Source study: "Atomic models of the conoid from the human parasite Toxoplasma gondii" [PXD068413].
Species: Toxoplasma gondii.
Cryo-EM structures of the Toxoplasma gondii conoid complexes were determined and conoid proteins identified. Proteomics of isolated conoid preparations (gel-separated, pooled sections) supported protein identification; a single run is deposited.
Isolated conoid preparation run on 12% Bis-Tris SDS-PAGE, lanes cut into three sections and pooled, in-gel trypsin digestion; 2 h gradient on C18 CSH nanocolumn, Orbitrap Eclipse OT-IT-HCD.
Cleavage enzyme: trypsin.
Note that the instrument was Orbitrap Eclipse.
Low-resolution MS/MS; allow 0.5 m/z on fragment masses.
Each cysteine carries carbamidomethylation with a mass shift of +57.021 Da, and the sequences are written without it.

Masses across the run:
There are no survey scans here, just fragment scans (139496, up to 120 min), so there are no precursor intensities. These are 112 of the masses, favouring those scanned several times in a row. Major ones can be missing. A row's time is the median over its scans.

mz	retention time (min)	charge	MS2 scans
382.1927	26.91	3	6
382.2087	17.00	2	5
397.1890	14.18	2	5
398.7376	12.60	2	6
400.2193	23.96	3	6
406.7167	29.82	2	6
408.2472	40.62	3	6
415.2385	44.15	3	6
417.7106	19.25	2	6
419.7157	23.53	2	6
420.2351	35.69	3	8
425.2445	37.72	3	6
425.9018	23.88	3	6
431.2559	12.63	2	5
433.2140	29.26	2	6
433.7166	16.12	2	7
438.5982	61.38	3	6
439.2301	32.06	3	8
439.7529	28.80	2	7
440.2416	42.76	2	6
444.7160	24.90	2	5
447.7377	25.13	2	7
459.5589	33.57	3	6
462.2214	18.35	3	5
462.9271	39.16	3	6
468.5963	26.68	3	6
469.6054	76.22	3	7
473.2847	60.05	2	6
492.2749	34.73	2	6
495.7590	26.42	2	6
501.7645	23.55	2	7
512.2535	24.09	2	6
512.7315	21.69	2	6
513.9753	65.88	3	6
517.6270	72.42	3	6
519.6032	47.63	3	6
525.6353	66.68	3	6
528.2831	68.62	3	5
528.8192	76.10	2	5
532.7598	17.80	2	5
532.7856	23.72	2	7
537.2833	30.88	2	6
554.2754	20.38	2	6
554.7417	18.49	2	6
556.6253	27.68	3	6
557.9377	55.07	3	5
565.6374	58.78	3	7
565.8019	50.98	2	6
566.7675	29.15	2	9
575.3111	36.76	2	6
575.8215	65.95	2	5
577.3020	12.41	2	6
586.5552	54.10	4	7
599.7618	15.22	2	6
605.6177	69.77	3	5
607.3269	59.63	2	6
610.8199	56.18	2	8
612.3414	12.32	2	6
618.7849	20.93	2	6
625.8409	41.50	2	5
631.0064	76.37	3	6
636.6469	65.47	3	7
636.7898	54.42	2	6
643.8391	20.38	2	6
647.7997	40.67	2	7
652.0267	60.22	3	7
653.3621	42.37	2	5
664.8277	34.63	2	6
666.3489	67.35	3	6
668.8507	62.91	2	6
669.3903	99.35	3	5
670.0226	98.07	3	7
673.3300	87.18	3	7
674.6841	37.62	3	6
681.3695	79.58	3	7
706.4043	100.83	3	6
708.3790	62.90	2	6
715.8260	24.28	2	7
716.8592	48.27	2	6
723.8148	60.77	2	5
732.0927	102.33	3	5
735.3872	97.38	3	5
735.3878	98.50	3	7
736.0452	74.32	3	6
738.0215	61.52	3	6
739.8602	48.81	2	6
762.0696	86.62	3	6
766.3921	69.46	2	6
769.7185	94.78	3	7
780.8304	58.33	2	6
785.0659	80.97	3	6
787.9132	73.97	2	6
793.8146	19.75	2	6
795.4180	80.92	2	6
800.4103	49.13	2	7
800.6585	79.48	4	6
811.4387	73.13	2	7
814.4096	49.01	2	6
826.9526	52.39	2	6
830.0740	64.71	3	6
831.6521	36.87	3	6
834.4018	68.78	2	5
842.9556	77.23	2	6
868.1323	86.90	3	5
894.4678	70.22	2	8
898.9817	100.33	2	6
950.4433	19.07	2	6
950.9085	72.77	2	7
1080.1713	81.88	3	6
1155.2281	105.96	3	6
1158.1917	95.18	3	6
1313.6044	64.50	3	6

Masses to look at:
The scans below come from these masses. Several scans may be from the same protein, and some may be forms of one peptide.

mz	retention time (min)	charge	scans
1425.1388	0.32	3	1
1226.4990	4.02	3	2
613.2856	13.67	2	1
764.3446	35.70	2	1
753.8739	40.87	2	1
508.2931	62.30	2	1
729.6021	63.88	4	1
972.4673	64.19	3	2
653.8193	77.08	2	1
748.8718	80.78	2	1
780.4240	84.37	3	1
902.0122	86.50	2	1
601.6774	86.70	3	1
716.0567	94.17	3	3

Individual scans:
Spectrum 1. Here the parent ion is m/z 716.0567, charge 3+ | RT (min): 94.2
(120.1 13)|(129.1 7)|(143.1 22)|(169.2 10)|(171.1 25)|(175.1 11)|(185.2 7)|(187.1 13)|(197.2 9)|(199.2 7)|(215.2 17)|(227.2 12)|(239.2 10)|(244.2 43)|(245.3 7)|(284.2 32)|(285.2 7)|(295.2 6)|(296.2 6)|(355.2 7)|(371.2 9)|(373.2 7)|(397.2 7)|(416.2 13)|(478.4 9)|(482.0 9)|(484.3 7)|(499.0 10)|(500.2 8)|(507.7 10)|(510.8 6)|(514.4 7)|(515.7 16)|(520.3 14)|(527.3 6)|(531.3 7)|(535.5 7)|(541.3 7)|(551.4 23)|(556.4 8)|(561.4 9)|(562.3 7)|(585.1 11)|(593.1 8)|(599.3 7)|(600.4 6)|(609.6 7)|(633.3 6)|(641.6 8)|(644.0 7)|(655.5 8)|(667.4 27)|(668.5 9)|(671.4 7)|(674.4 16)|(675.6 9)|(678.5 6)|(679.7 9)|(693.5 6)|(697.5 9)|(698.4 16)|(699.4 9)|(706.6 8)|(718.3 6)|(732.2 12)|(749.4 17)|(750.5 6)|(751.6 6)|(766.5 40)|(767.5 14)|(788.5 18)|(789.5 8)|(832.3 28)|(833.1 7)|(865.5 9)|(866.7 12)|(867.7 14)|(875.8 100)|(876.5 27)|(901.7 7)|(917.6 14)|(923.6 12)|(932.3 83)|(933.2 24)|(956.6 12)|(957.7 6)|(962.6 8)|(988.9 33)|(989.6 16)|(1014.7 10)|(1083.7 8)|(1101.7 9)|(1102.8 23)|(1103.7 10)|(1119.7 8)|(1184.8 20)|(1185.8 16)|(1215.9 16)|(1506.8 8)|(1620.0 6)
Annotation:
* 120.1 = imm(F)
* 171.1 = b2
* 187.1 = y3++
* 227.2 = y2-NH3
* 244.2 = y2
* 284.2 = b3
* 355.2 = y3-H2O
* 373.2 = y3
* 397.2 = b4
* 478.4 = b9++
* 482.0 = y8++
* 484.3 = b5
* 520.3 = y4
* 593.1 = b11++
* 641.6 = b12++
* 667.4 = y5
* 668.5 = y5 isotope
* 732.2 = y12++ or b14-NH3++
* 749.4 = y6-NH3
* 750.5 = y6-NH3 isotope
* 766.5 = y6
* 767.5 = y6 isotope
* 788.5 = y13++
* 832.3 = y14++
* 865.5 = y7
* 866.7 = y15-H2O++
* 875.8 = y15++
* 932.3 = y16++
* 962.6 = y8
* 988.9 = y17++
* 1184.8 = b11
* 1185.8 = b11 isotope
Sequence: GLLLSSIRDDNPVVFFEPK (99%)

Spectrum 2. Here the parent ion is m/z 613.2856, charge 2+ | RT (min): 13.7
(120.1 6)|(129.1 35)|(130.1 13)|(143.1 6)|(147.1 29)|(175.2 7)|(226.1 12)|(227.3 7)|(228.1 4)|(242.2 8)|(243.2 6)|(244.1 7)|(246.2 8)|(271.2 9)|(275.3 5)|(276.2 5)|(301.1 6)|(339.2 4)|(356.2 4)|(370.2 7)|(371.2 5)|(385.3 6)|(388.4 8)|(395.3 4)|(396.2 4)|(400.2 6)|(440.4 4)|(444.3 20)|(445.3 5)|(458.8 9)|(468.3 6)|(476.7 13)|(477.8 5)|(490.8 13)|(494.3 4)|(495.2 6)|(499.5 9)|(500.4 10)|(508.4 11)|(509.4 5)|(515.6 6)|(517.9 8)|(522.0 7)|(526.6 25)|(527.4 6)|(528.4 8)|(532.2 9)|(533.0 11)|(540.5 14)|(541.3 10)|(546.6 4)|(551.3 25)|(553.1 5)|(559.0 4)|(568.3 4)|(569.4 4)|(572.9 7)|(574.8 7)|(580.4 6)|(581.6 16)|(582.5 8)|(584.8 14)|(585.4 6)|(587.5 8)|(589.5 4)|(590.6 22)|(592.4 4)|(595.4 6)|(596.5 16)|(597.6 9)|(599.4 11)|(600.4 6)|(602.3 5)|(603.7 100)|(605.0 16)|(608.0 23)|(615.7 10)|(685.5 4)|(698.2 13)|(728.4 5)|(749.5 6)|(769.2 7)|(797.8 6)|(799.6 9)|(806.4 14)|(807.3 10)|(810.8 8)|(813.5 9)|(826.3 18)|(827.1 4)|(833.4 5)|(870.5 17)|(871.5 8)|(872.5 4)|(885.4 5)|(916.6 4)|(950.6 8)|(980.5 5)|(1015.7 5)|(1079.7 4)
Annotation: no ion series assigned
Sequence: unassigned

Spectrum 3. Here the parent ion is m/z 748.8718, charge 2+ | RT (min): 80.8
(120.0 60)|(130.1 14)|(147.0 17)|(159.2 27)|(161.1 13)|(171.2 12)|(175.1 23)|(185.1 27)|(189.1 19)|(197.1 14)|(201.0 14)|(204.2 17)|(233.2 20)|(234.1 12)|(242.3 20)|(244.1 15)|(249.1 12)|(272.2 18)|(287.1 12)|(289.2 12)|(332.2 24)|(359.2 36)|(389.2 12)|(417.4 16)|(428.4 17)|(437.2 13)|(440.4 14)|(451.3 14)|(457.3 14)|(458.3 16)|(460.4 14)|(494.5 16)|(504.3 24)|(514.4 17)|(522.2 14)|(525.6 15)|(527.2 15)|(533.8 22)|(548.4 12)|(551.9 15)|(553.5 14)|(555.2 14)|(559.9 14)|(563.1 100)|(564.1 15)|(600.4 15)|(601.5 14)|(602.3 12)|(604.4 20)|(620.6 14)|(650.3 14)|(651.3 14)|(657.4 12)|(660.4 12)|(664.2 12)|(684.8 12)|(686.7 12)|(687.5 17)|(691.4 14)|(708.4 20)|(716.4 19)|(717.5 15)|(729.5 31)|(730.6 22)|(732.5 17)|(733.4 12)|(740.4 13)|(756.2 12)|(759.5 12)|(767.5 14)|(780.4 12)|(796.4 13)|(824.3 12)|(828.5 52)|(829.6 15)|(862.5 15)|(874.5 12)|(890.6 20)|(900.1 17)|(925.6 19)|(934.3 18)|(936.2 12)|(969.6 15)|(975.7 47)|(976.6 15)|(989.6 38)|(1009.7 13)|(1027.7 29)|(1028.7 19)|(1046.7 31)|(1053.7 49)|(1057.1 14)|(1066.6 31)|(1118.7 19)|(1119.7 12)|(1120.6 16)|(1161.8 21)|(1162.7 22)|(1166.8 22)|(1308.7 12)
Annotation:
* 120.0 = imm(F)
* 161.1 = a2
* 171.2 = b2-H2O
* 175.1 = y1
* 189.1 = b2
* 272.2 = y2
* 359.2 = y3
* 451.3 = b4
* 504.3 = b5-H2O
* 522.2 = b5
* 600.4 = y5
* 729.5 = y6
* 828.5 = y7
* 829.6 = y7 isotope
* 975.7 = y8
* 976.6 = y8 isotope
* 1046.7 = y9
* 1120.6 = b10-H2O
* 1161.8 = y10
* 1308.7 = y11
Sequence: STFDAFVEQISPR (99%)

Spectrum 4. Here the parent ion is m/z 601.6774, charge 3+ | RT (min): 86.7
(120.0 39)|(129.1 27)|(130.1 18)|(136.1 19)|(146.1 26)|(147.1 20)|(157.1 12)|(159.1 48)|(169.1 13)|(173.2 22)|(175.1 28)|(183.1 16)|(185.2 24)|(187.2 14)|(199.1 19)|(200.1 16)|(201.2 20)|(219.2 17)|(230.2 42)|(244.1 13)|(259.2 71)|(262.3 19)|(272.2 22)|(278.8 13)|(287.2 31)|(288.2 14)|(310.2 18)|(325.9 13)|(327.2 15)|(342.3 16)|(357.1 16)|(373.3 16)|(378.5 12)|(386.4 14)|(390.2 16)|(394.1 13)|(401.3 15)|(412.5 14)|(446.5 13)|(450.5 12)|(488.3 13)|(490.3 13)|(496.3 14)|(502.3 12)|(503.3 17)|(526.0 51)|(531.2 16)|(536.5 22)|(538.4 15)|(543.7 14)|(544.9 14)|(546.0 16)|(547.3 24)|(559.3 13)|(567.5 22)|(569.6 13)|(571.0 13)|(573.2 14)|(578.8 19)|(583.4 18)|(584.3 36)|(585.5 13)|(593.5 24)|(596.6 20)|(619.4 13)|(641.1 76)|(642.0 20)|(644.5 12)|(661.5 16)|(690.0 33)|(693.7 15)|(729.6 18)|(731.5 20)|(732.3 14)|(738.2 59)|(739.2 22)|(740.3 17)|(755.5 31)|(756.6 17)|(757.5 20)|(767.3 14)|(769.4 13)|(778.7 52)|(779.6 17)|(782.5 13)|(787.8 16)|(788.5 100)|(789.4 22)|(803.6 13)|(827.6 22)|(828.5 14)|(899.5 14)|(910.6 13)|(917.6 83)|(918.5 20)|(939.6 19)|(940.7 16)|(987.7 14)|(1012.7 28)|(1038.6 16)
Annotation:
* 120.0 = imm(F)
* 159.1 = b2
* 175.1 = y1
* 230.2 = b3
* 559.3 = y5
* 641.1 = y12++
* 738.2 = y14++
* 755.5 = y7
* 756.6 = y7 isotope
* 787.8 = y15++
* 939.6 = y9
Sequence: SAAVPPPPFPSPVLLTGR (98%)

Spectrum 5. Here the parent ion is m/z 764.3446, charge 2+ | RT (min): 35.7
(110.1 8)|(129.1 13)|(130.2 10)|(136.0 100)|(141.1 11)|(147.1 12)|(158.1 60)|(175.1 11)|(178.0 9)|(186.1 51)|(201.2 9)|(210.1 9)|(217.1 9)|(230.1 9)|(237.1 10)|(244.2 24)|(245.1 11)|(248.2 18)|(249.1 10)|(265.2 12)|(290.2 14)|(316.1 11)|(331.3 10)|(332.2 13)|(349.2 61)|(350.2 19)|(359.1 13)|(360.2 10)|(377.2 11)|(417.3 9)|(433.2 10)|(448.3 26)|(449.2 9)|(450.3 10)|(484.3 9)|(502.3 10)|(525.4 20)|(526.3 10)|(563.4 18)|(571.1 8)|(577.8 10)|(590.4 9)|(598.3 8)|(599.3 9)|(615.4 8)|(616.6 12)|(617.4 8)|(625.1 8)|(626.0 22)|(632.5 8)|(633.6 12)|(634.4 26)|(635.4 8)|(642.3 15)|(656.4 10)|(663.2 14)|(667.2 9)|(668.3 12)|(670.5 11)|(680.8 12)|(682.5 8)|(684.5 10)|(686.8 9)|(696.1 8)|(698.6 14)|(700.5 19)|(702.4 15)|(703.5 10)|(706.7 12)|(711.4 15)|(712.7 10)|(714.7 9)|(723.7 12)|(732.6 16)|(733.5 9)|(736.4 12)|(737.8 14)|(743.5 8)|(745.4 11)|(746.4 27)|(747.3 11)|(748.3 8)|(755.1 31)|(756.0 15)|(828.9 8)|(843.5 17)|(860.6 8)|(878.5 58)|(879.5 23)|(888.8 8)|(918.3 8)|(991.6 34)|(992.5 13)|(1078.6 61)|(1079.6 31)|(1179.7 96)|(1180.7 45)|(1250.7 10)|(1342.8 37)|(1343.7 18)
Annotation:
* 136.0 = imm(Y)
* 147.1 = y1
* 158.1 = a2
* 186.1 = b2
* 248.2 = y2
* 331.3 = b3-H2O
* 332.2 = b3-NH3
* 349.2 = b3
* 350.2 = b3 isotope
* 377.2 = y3
* 433.2 = b4-NH3
* 448.3 = y4
* 449.2 = y4 isotope
* 450.3 = b4
* 563.4 = y5
* 590.4 = y11++
* 632.5 = b6-H2O
* 634.4 = y6
* 635.4 = y6 isotope
* 755.1 = precursor-H2O++
* 878.5 = y8
* 879.5 = y8 isotope
* 991.6 = y9
* 992.5 = y9 isotope
* 1078.6 = y10
* 1079.6 = y10 isotope
* 1179.7 = y11
* 1180.7 = y11 isotope
* 1342.8 = y12
* 1343.7 = y12 isotope
Sequence: NAYTSLDEADAETK (99%)

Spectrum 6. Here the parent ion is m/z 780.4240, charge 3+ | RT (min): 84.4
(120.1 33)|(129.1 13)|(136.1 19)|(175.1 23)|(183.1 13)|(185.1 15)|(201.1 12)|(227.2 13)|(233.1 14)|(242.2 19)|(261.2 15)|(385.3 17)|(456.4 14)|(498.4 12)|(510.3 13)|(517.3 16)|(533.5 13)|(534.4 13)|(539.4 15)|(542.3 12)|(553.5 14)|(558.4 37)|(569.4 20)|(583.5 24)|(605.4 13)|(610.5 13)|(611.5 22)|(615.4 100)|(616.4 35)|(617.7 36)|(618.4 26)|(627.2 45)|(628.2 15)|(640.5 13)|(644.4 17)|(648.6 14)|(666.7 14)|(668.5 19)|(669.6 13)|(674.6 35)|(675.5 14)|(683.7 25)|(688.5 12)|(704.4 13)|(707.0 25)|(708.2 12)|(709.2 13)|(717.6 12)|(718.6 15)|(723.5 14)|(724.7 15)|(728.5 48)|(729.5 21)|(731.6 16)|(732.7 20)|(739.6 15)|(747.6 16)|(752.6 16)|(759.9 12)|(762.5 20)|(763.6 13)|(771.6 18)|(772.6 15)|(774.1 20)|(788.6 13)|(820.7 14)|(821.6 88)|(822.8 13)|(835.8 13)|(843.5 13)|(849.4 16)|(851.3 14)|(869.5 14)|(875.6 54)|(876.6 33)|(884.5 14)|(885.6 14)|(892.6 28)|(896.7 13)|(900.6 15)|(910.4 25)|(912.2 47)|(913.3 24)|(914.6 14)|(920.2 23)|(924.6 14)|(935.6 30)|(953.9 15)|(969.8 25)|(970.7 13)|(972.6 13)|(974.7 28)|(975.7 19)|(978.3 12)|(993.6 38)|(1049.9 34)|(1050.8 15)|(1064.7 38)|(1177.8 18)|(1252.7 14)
Annotation:
* 120.1 = imm(F)
* 129.1 = b2
* 242.2 = b3
* 517.3 = b5
* 558.4 = y6
* 583.5 = b11++
* 615.4 = y7
* 616.4 = y7 isotope
* 627.2 = b12++
* 674.6 = b13-H2O++
* 683.7 = b13++
* 728.5 = y8
* 729.5 = y8 isotope
* 875.6 = y9
* 876.6 = y9 isotope
* 884.5 = b8
* 912.2 = y18++
* 969.8 = y19++
* 974.7 = y10
* 975.7 = y10 isotope
* 1049.9 = y20++
* 1252.7 = b12
Sequence: AGLCDPNRPIASLVFLGPTGVGK (99%)

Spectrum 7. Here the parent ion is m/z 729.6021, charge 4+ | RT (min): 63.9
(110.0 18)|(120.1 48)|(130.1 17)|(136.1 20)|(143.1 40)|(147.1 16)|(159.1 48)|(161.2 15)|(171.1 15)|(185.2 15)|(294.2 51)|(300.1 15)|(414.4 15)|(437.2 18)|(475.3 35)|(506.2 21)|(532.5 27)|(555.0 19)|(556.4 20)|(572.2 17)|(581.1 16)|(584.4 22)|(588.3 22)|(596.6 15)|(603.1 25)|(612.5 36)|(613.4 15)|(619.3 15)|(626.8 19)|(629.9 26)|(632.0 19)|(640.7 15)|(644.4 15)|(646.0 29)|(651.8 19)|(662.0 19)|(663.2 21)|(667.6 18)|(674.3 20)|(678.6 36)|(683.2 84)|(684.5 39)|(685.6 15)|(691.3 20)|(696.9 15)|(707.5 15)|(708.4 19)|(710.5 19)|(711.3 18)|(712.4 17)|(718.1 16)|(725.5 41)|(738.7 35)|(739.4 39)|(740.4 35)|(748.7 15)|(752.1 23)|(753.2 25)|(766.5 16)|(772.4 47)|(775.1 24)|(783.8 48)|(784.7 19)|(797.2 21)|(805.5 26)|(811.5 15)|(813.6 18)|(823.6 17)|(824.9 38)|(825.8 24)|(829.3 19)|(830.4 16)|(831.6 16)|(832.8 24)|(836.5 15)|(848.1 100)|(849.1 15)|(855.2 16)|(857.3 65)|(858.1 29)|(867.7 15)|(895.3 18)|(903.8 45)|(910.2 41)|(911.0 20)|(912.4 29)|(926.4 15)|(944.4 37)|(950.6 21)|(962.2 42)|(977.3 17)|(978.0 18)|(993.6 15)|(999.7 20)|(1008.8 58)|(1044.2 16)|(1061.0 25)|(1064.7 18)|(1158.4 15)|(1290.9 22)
Annotation:
* 110.0 = imm(H)
* 120.1 = imm(F)
* 136.1 = imm(Y)
* 147.1 = y1
* 159.1 = imm(W)
* 300.1 = y3-NH3
* 475.3 = y5
* 612.5 = y6
* 613.4 = y6 isotope
* 646.0 = y12++
* 683.2 = y7
* 696.9 = b14-H2O++
* 753.2 = y14++ or y21+++
* 772.4 = y22+++
* 797.2 = y15++
* 813.6 = b16++
* 848.1 = y25+++
* 910.2 = b10 or y26+++
* 926.4 = b18++
* 962.2 = b19++
* 993.6 = y9
* 1064.7 = y10
Sequence: STWGAVGHGGLYHSQSPEAYFAHASGLK (99%)

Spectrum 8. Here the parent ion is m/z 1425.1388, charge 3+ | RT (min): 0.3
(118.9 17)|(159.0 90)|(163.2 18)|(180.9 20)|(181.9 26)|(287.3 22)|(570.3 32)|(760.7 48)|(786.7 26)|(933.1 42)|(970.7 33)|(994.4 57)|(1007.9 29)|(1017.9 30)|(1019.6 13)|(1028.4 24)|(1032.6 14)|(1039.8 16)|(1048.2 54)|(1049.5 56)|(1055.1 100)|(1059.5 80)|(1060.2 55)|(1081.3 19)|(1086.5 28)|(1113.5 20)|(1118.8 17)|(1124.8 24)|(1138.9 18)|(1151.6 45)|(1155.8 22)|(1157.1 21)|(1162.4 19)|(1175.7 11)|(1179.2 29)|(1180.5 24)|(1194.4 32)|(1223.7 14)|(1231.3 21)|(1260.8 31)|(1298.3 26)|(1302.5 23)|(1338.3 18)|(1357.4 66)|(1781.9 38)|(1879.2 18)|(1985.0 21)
Annotation: no ion series assigned
Sequence: none found

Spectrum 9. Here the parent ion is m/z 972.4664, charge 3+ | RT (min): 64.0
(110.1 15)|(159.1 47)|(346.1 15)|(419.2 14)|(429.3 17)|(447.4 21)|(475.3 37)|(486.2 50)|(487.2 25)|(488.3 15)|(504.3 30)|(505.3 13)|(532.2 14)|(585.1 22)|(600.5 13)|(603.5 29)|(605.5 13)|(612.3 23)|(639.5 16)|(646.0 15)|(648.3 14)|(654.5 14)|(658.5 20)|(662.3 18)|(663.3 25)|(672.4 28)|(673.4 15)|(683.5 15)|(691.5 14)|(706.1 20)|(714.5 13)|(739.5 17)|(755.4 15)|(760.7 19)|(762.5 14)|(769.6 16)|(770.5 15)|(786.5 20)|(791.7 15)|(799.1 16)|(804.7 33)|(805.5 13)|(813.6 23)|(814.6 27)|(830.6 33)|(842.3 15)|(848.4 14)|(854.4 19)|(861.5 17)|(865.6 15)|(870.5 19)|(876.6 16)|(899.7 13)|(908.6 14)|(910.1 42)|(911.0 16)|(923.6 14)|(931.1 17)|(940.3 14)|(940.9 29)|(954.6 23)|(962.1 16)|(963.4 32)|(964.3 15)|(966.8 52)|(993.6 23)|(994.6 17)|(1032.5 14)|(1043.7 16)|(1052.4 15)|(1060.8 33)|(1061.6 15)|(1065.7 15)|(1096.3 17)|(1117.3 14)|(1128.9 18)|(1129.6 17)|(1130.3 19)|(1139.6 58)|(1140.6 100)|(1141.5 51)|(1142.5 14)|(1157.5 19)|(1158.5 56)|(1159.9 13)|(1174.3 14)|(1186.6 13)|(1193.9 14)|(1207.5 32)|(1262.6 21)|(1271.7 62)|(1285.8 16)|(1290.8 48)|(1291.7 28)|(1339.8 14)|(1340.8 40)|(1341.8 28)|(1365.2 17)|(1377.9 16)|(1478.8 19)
Same neutral mass as scan 7, in a different charge state and at about the same time. The peaks in common include scan 7's b16++, b19++, y5, y6, y7, y9 and y12++.
Annotation:
* 110.1 = imm(H)
* 159.1 = imm(W)
* 475.3 = y5
* 612.3 = y6
* 646.0 = y12++
* 683.5 = y7
* 706.1 = b14++
* 804.7 = b16-H2O++
* 813.6 = b16++
* 830.6 = y8
* 865.6 = y16++
* 910.1 = y26+++
* 962.1 = b19++
* 966.8 = precursor-H2O+++
* 993.6 = y9
* 994.6 = y9 isotope
* 1043.7 = b20++
* 1060.8 = y20++
* 1117.3 = b21++
* 1157.5 = y22++
* 1186.6 = b12
* 1207.5 = y23++
* 1290.8 = y12
* 1291.7 = y12 isotope
* 1377.9 = y13
Sequence: STWGAVGHGGLYHSQSPEAYFAHASGLK (99%)

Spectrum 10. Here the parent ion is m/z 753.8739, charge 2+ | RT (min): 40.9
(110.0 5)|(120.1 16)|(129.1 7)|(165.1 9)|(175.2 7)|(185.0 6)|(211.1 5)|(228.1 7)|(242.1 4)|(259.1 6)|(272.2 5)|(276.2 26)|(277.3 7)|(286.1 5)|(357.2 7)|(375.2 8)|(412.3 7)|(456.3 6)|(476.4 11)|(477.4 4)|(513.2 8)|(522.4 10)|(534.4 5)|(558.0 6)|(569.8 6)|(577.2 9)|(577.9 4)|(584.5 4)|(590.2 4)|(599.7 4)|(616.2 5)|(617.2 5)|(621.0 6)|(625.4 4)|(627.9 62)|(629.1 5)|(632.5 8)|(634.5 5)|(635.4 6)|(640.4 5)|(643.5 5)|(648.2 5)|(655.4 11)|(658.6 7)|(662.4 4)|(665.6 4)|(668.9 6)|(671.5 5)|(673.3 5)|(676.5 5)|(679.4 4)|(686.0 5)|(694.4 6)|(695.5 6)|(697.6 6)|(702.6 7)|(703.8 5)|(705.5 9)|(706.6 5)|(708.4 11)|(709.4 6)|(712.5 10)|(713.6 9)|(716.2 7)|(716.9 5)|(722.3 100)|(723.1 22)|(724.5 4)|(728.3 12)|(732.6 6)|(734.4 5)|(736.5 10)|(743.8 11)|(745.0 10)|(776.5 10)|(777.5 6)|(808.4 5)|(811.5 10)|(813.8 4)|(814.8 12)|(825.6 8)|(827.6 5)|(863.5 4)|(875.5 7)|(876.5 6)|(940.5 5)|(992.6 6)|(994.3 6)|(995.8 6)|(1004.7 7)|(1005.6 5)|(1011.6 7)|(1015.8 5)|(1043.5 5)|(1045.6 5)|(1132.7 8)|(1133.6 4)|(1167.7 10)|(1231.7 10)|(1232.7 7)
Annotation:
* 175.2 = y1
* 259.1 = b2-NH3
* 276.2 = b2
* 375.2 = b3
* 476.4 = y4
* 477.4 = y4 isotope
* 577.2 = y5
* 632.5 = b5
* 705.5 = y6
* 706.6 = y6 isotope
* 776.5 = y7
* 777.5 = y7 isotope
* 875.5 = y8
* 1004.7 = y9
* 1005.6 = y9 isotope
* 1132.7 = y10
* 1133.6 = y10 isotope
* 1231.7 = y11
* 1232.7 = y11 isotope
Sequence: FQVQEVAQTPM[+15.9949]GR (99%)

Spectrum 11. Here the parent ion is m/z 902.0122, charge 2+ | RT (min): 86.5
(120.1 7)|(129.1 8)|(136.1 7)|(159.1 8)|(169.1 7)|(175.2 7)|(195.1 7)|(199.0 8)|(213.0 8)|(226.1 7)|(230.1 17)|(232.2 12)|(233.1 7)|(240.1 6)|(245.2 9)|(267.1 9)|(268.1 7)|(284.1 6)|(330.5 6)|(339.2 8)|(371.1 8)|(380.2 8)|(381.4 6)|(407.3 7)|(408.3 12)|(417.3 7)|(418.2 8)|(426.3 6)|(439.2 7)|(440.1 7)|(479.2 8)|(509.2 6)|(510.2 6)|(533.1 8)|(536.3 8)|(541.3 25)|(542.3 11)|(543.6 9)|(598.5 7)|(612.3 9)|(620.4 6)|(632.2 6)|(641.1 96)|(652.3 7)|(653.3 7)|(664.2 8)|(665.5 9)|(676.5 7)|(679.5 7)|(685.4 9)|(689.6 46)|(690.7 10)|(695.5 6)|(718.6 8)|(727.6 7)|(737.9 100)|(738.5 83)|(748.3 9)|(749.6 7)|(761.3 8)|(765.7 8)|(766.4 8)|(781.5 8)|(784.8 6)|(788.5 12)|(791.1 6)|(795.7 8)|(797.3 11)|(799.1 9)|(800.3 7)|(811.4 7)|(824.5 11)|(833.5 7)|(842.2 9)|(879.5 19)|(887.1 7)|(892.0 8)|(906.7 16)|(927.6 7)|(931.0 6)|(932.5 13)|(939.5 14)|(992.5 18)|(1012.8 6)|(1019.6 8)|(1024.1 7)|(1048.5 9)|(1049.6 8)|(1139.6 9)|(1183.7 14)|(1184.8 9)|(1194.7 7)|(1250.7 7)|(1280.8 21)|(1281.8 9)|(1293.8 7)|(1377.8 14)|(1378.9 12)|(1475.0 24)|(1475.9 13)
The same neutral mass as scan 4, in a different charge state and at about the same time. Recurring here: that scan's b2, b3, y1, y9, y12++ and y14++.
Annotation:
* 120.1 = imm(F)
* 159.1 = b2
* 175.2 = y1
* 230.1 = b3
* 232.2 = y2
* 408.3 = b5-H2O
* 426.3 = b5
* 541.3 = y5-H2O
* 542.3 = y5-H2O isotope
* 620.4 = b7
* 641.1 = y12++
* 689.6 = y13++
* 737.9 = y14++
* 824.5 = y8-H2O
* 939.5 = y9
* 1048.5 = b11
* 1183.7 = y11
* 1184.8 = y11 isotope
* 1280.8 = y12
* 1281.8 = y12 isotope
* 1377.8 = y13
* 1378.9 = y13 isotope
* 1475.0 = y14
* 1475.9 = y14 isotope
Sequence: SAAVPPPPFPSPVLLTGR (99%)

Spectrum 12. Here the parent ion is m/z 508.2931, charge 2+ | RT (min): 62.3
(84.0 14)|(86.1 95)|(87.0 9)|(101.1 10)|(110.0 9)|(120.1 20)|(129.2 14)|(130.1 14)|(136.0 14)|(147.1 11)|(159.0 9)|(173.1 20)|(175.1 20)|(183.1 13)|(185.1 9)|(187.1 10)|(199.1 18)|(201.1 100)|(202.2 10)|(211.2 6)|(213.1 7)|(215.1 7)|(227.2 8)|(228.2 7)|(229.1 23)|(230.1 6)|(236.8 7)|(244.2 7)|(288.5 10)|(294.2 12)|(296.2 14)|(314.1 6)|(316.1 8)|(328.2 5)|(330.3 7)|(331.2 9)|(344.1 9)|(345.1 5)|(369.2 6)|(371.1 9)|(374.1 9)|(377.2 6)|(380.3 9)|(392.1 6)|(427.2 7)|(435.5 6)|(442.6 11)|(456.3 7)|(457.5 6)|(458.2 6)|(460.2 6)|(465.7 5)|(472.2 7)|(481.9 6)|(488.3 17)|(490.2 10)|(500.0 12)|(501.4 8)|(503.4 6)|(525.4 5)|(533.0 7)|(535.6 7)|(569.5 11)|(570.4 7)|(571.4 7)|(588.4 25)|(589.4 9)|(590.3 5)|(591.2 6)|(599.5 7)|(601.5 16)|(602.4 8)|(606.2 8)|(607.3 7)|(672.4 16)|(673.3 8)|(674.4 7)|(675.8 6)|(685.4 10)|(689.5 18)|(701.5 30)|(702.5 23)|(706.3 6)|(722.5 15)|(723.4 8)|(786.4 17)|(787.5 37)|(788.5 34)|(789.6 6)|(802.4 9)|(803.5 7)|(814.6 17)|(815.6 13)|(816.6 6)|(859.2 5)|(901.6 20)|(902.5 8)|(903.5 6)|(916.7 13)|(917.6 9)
Annotation:
* 86.1 = imm(L/I)
* 175.1 = y1
* 201.1 = a2
* 211.2 = b2-H2O
* 229.1 = b2
* 316.1 = a3
* 344.1 = b3
* 488.3 = y4
* 601.5 = y5
* 602.4 = y5 isotope
* 672.4 = y6
* 673.3 = y6 isotope
* 787.5 = y7
Sequence: VEDALSILR (99%)

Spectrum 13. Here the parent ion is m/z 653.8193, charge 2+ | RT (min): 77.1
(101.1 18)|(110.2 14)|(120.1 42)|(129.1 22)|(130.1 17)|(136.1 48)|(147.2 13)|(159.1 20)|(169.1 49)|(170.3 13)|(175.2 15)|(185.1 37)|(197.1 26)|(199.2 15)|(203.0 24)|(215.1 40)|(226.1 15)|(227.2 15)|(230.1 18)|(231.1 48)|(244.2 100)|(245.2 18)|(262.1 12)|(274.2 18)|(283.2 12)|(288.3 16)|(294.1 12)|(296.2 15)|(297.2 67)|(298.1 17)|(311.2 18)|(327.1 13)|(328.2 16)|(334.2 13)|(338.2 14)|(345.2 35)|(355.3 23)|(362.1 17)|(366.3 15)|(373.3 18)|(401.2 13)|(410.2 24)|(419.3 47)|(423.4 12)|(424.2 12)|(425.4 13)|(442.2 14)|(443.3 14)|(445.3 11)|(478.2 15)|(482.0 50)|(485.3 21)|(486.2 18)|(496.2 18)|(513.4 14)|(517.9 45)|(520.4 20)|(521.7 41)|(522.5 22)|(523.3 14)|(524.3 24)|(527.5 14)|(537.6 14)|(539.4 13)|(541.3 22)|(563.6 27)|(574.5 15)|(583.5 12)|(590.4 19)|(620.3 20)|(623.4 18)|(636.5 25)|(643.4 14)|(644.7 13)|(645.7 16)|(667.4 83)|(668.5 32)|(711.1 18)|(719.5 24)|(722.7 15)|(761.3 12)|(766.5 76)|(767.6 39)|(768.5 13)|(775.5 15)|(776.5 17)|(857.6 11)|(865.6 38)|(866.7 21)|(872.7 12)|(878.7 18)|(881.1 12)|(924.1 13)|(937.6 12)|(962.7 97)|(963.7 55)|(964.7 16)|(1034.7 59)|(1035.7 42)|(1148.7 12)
Compared with scan 1, the neutral mass is about 839.52 Da lighter. The peaks in common include scan 1's y2, y3, y4, y5, y6, y7, y8 and y8++. Moved by the same mass: scan 1's b11 to 345.2 (b3 here).
Annotation:
* 120.1 = imm(F)
* 147.2 = y1
* 227.2 = y2-NH3
* 231.1 = b2
* 244.2 = y2
* 327.1 = b3-H2O
* 328.2 = b3-NH3
* 345.2 = b3
* 355.3 = y3-H2O
* 373.3 = y3
* 424.2 = b4-H2O
* 442.2 = b4
* 482.0 = y8++
* 520.4 = y4
* 524.3 = b5-NH3
* 541.3 = b5
* 667.4 = y5
* 668.5 = y5 isotope
* 766.5 = y6
* 767.6 = y6 isotope
* 865.6 = y7
* 866.7 = y7 isotope
* 962.7 = y8
* 963.7 = y8 isotope
Sequence: DDNPVVFFEPK (99%)

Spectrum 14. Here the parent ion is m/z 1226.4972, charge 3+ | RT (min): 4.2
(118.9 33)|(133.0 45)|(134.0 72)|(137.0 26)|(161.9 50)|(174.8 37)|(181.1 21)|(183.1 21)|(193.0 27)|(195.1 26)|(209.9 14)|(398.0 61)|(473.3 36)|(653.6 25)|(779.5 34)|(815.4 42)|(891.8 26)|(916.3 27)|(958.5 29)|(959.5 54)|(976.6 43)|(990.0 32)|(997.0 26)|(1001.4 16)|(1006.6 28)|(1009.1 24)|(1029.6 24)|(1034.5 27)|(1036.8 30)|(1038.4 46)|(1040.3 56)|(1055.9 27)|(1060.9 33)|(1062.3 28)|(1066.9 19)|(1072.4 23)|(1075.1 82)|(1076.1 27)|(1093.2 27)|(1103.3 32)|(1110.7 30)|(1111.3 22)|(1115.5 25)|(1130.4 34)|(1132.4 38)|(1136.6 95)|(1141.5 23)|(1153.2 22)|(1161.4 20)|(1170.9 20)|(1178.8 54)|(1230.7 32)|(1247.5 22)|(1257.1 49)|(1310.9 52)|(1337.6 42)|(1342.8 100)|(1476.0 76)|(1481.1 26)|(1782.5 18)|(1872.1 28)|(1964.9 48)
Annotation: no ion series assigned
Sequence: no peptide assigned

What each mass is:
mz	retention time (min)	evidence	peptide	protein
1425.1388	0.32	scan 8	no label	-
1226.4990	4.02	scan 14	no label	-
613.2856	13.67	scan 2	no label	-
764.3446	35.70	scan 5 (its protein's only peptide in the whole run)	NAYTSLDEADAETK	Transmembrane protein (S8GLX4) (rests on one peptide)
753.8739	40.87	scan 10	FQVQEVAQTPM[+15.9949]GR	UBA/TS-N domain-containing protein (S8GCG0)
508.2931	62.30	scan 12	VEDALSILR	Chaperone clpB protein, putative (S8F0V8)
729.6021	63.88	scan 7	STWGAVGHGGLYHSQSPEAYFAHASGLK	3-methyl-2-oxobutanoate dehydrogenase (2-methylpropanoyl-transferring) (A0A125YX31)
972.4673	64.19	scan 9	STWGAVGHGGLYHSQSPEAYFAHASGLK	3-methyl-2-oxobutanoate dehydrogenase (2-methylpropanoyl-transferring) (A0A125YX31)
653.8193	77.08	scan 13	DDNPVVFFEPK	3-methyl-2-oxobutanoate dehydrogenase (2-methylpropanoyl-transferring) (A0A125YX31)
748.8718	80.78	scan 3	STFDAFVEQISPR	UBA/TS-N domain-containing protein (S8GCG0)
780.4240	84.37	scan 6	AGLCDPNRPIASLVFLGPTGVGK	Chaperone clpB protein, putative (S8F0V8)
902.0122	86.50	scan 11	SAAVPPPPFPSPVLLTGR	Uncharacterized protein (A0A125YLH8)
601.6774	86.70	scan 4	SAAVPPPPFPSPVLLTGR	Uncharacterized protein (A0A125YLH8)
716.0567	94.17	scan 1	GLLLSSIRDDNPVVFFEPK	3-methyl-2-oxobutanoate dehydrogenase (2-methylpropanoyl-transferring) (A0A125YX31)

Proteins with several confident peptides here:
- Scans 1, 7, 9 and 13: 3 peptides of 3-methyl-2-oxobutanoate dehydrogenase (2-methylpropanoyl-transferring) (TGME49_314400, A0A125YX31). These scans cover residues 216-243 and 255-273 of its 423 residues.
- Scans 3 and 10: 2 peptides of UBA/TS-N domain-containing protein (TGME49_311690, S8GCG0). These scans cover residues 101-113 and 148-160 of its 417 residues.
- Scans 6 and 12: 2 peptides of Chaperone clpB protein, putative (TGME49_268650, S8F0V8). These scans cover residues 452-460 and 706-728 of its 1020 residues.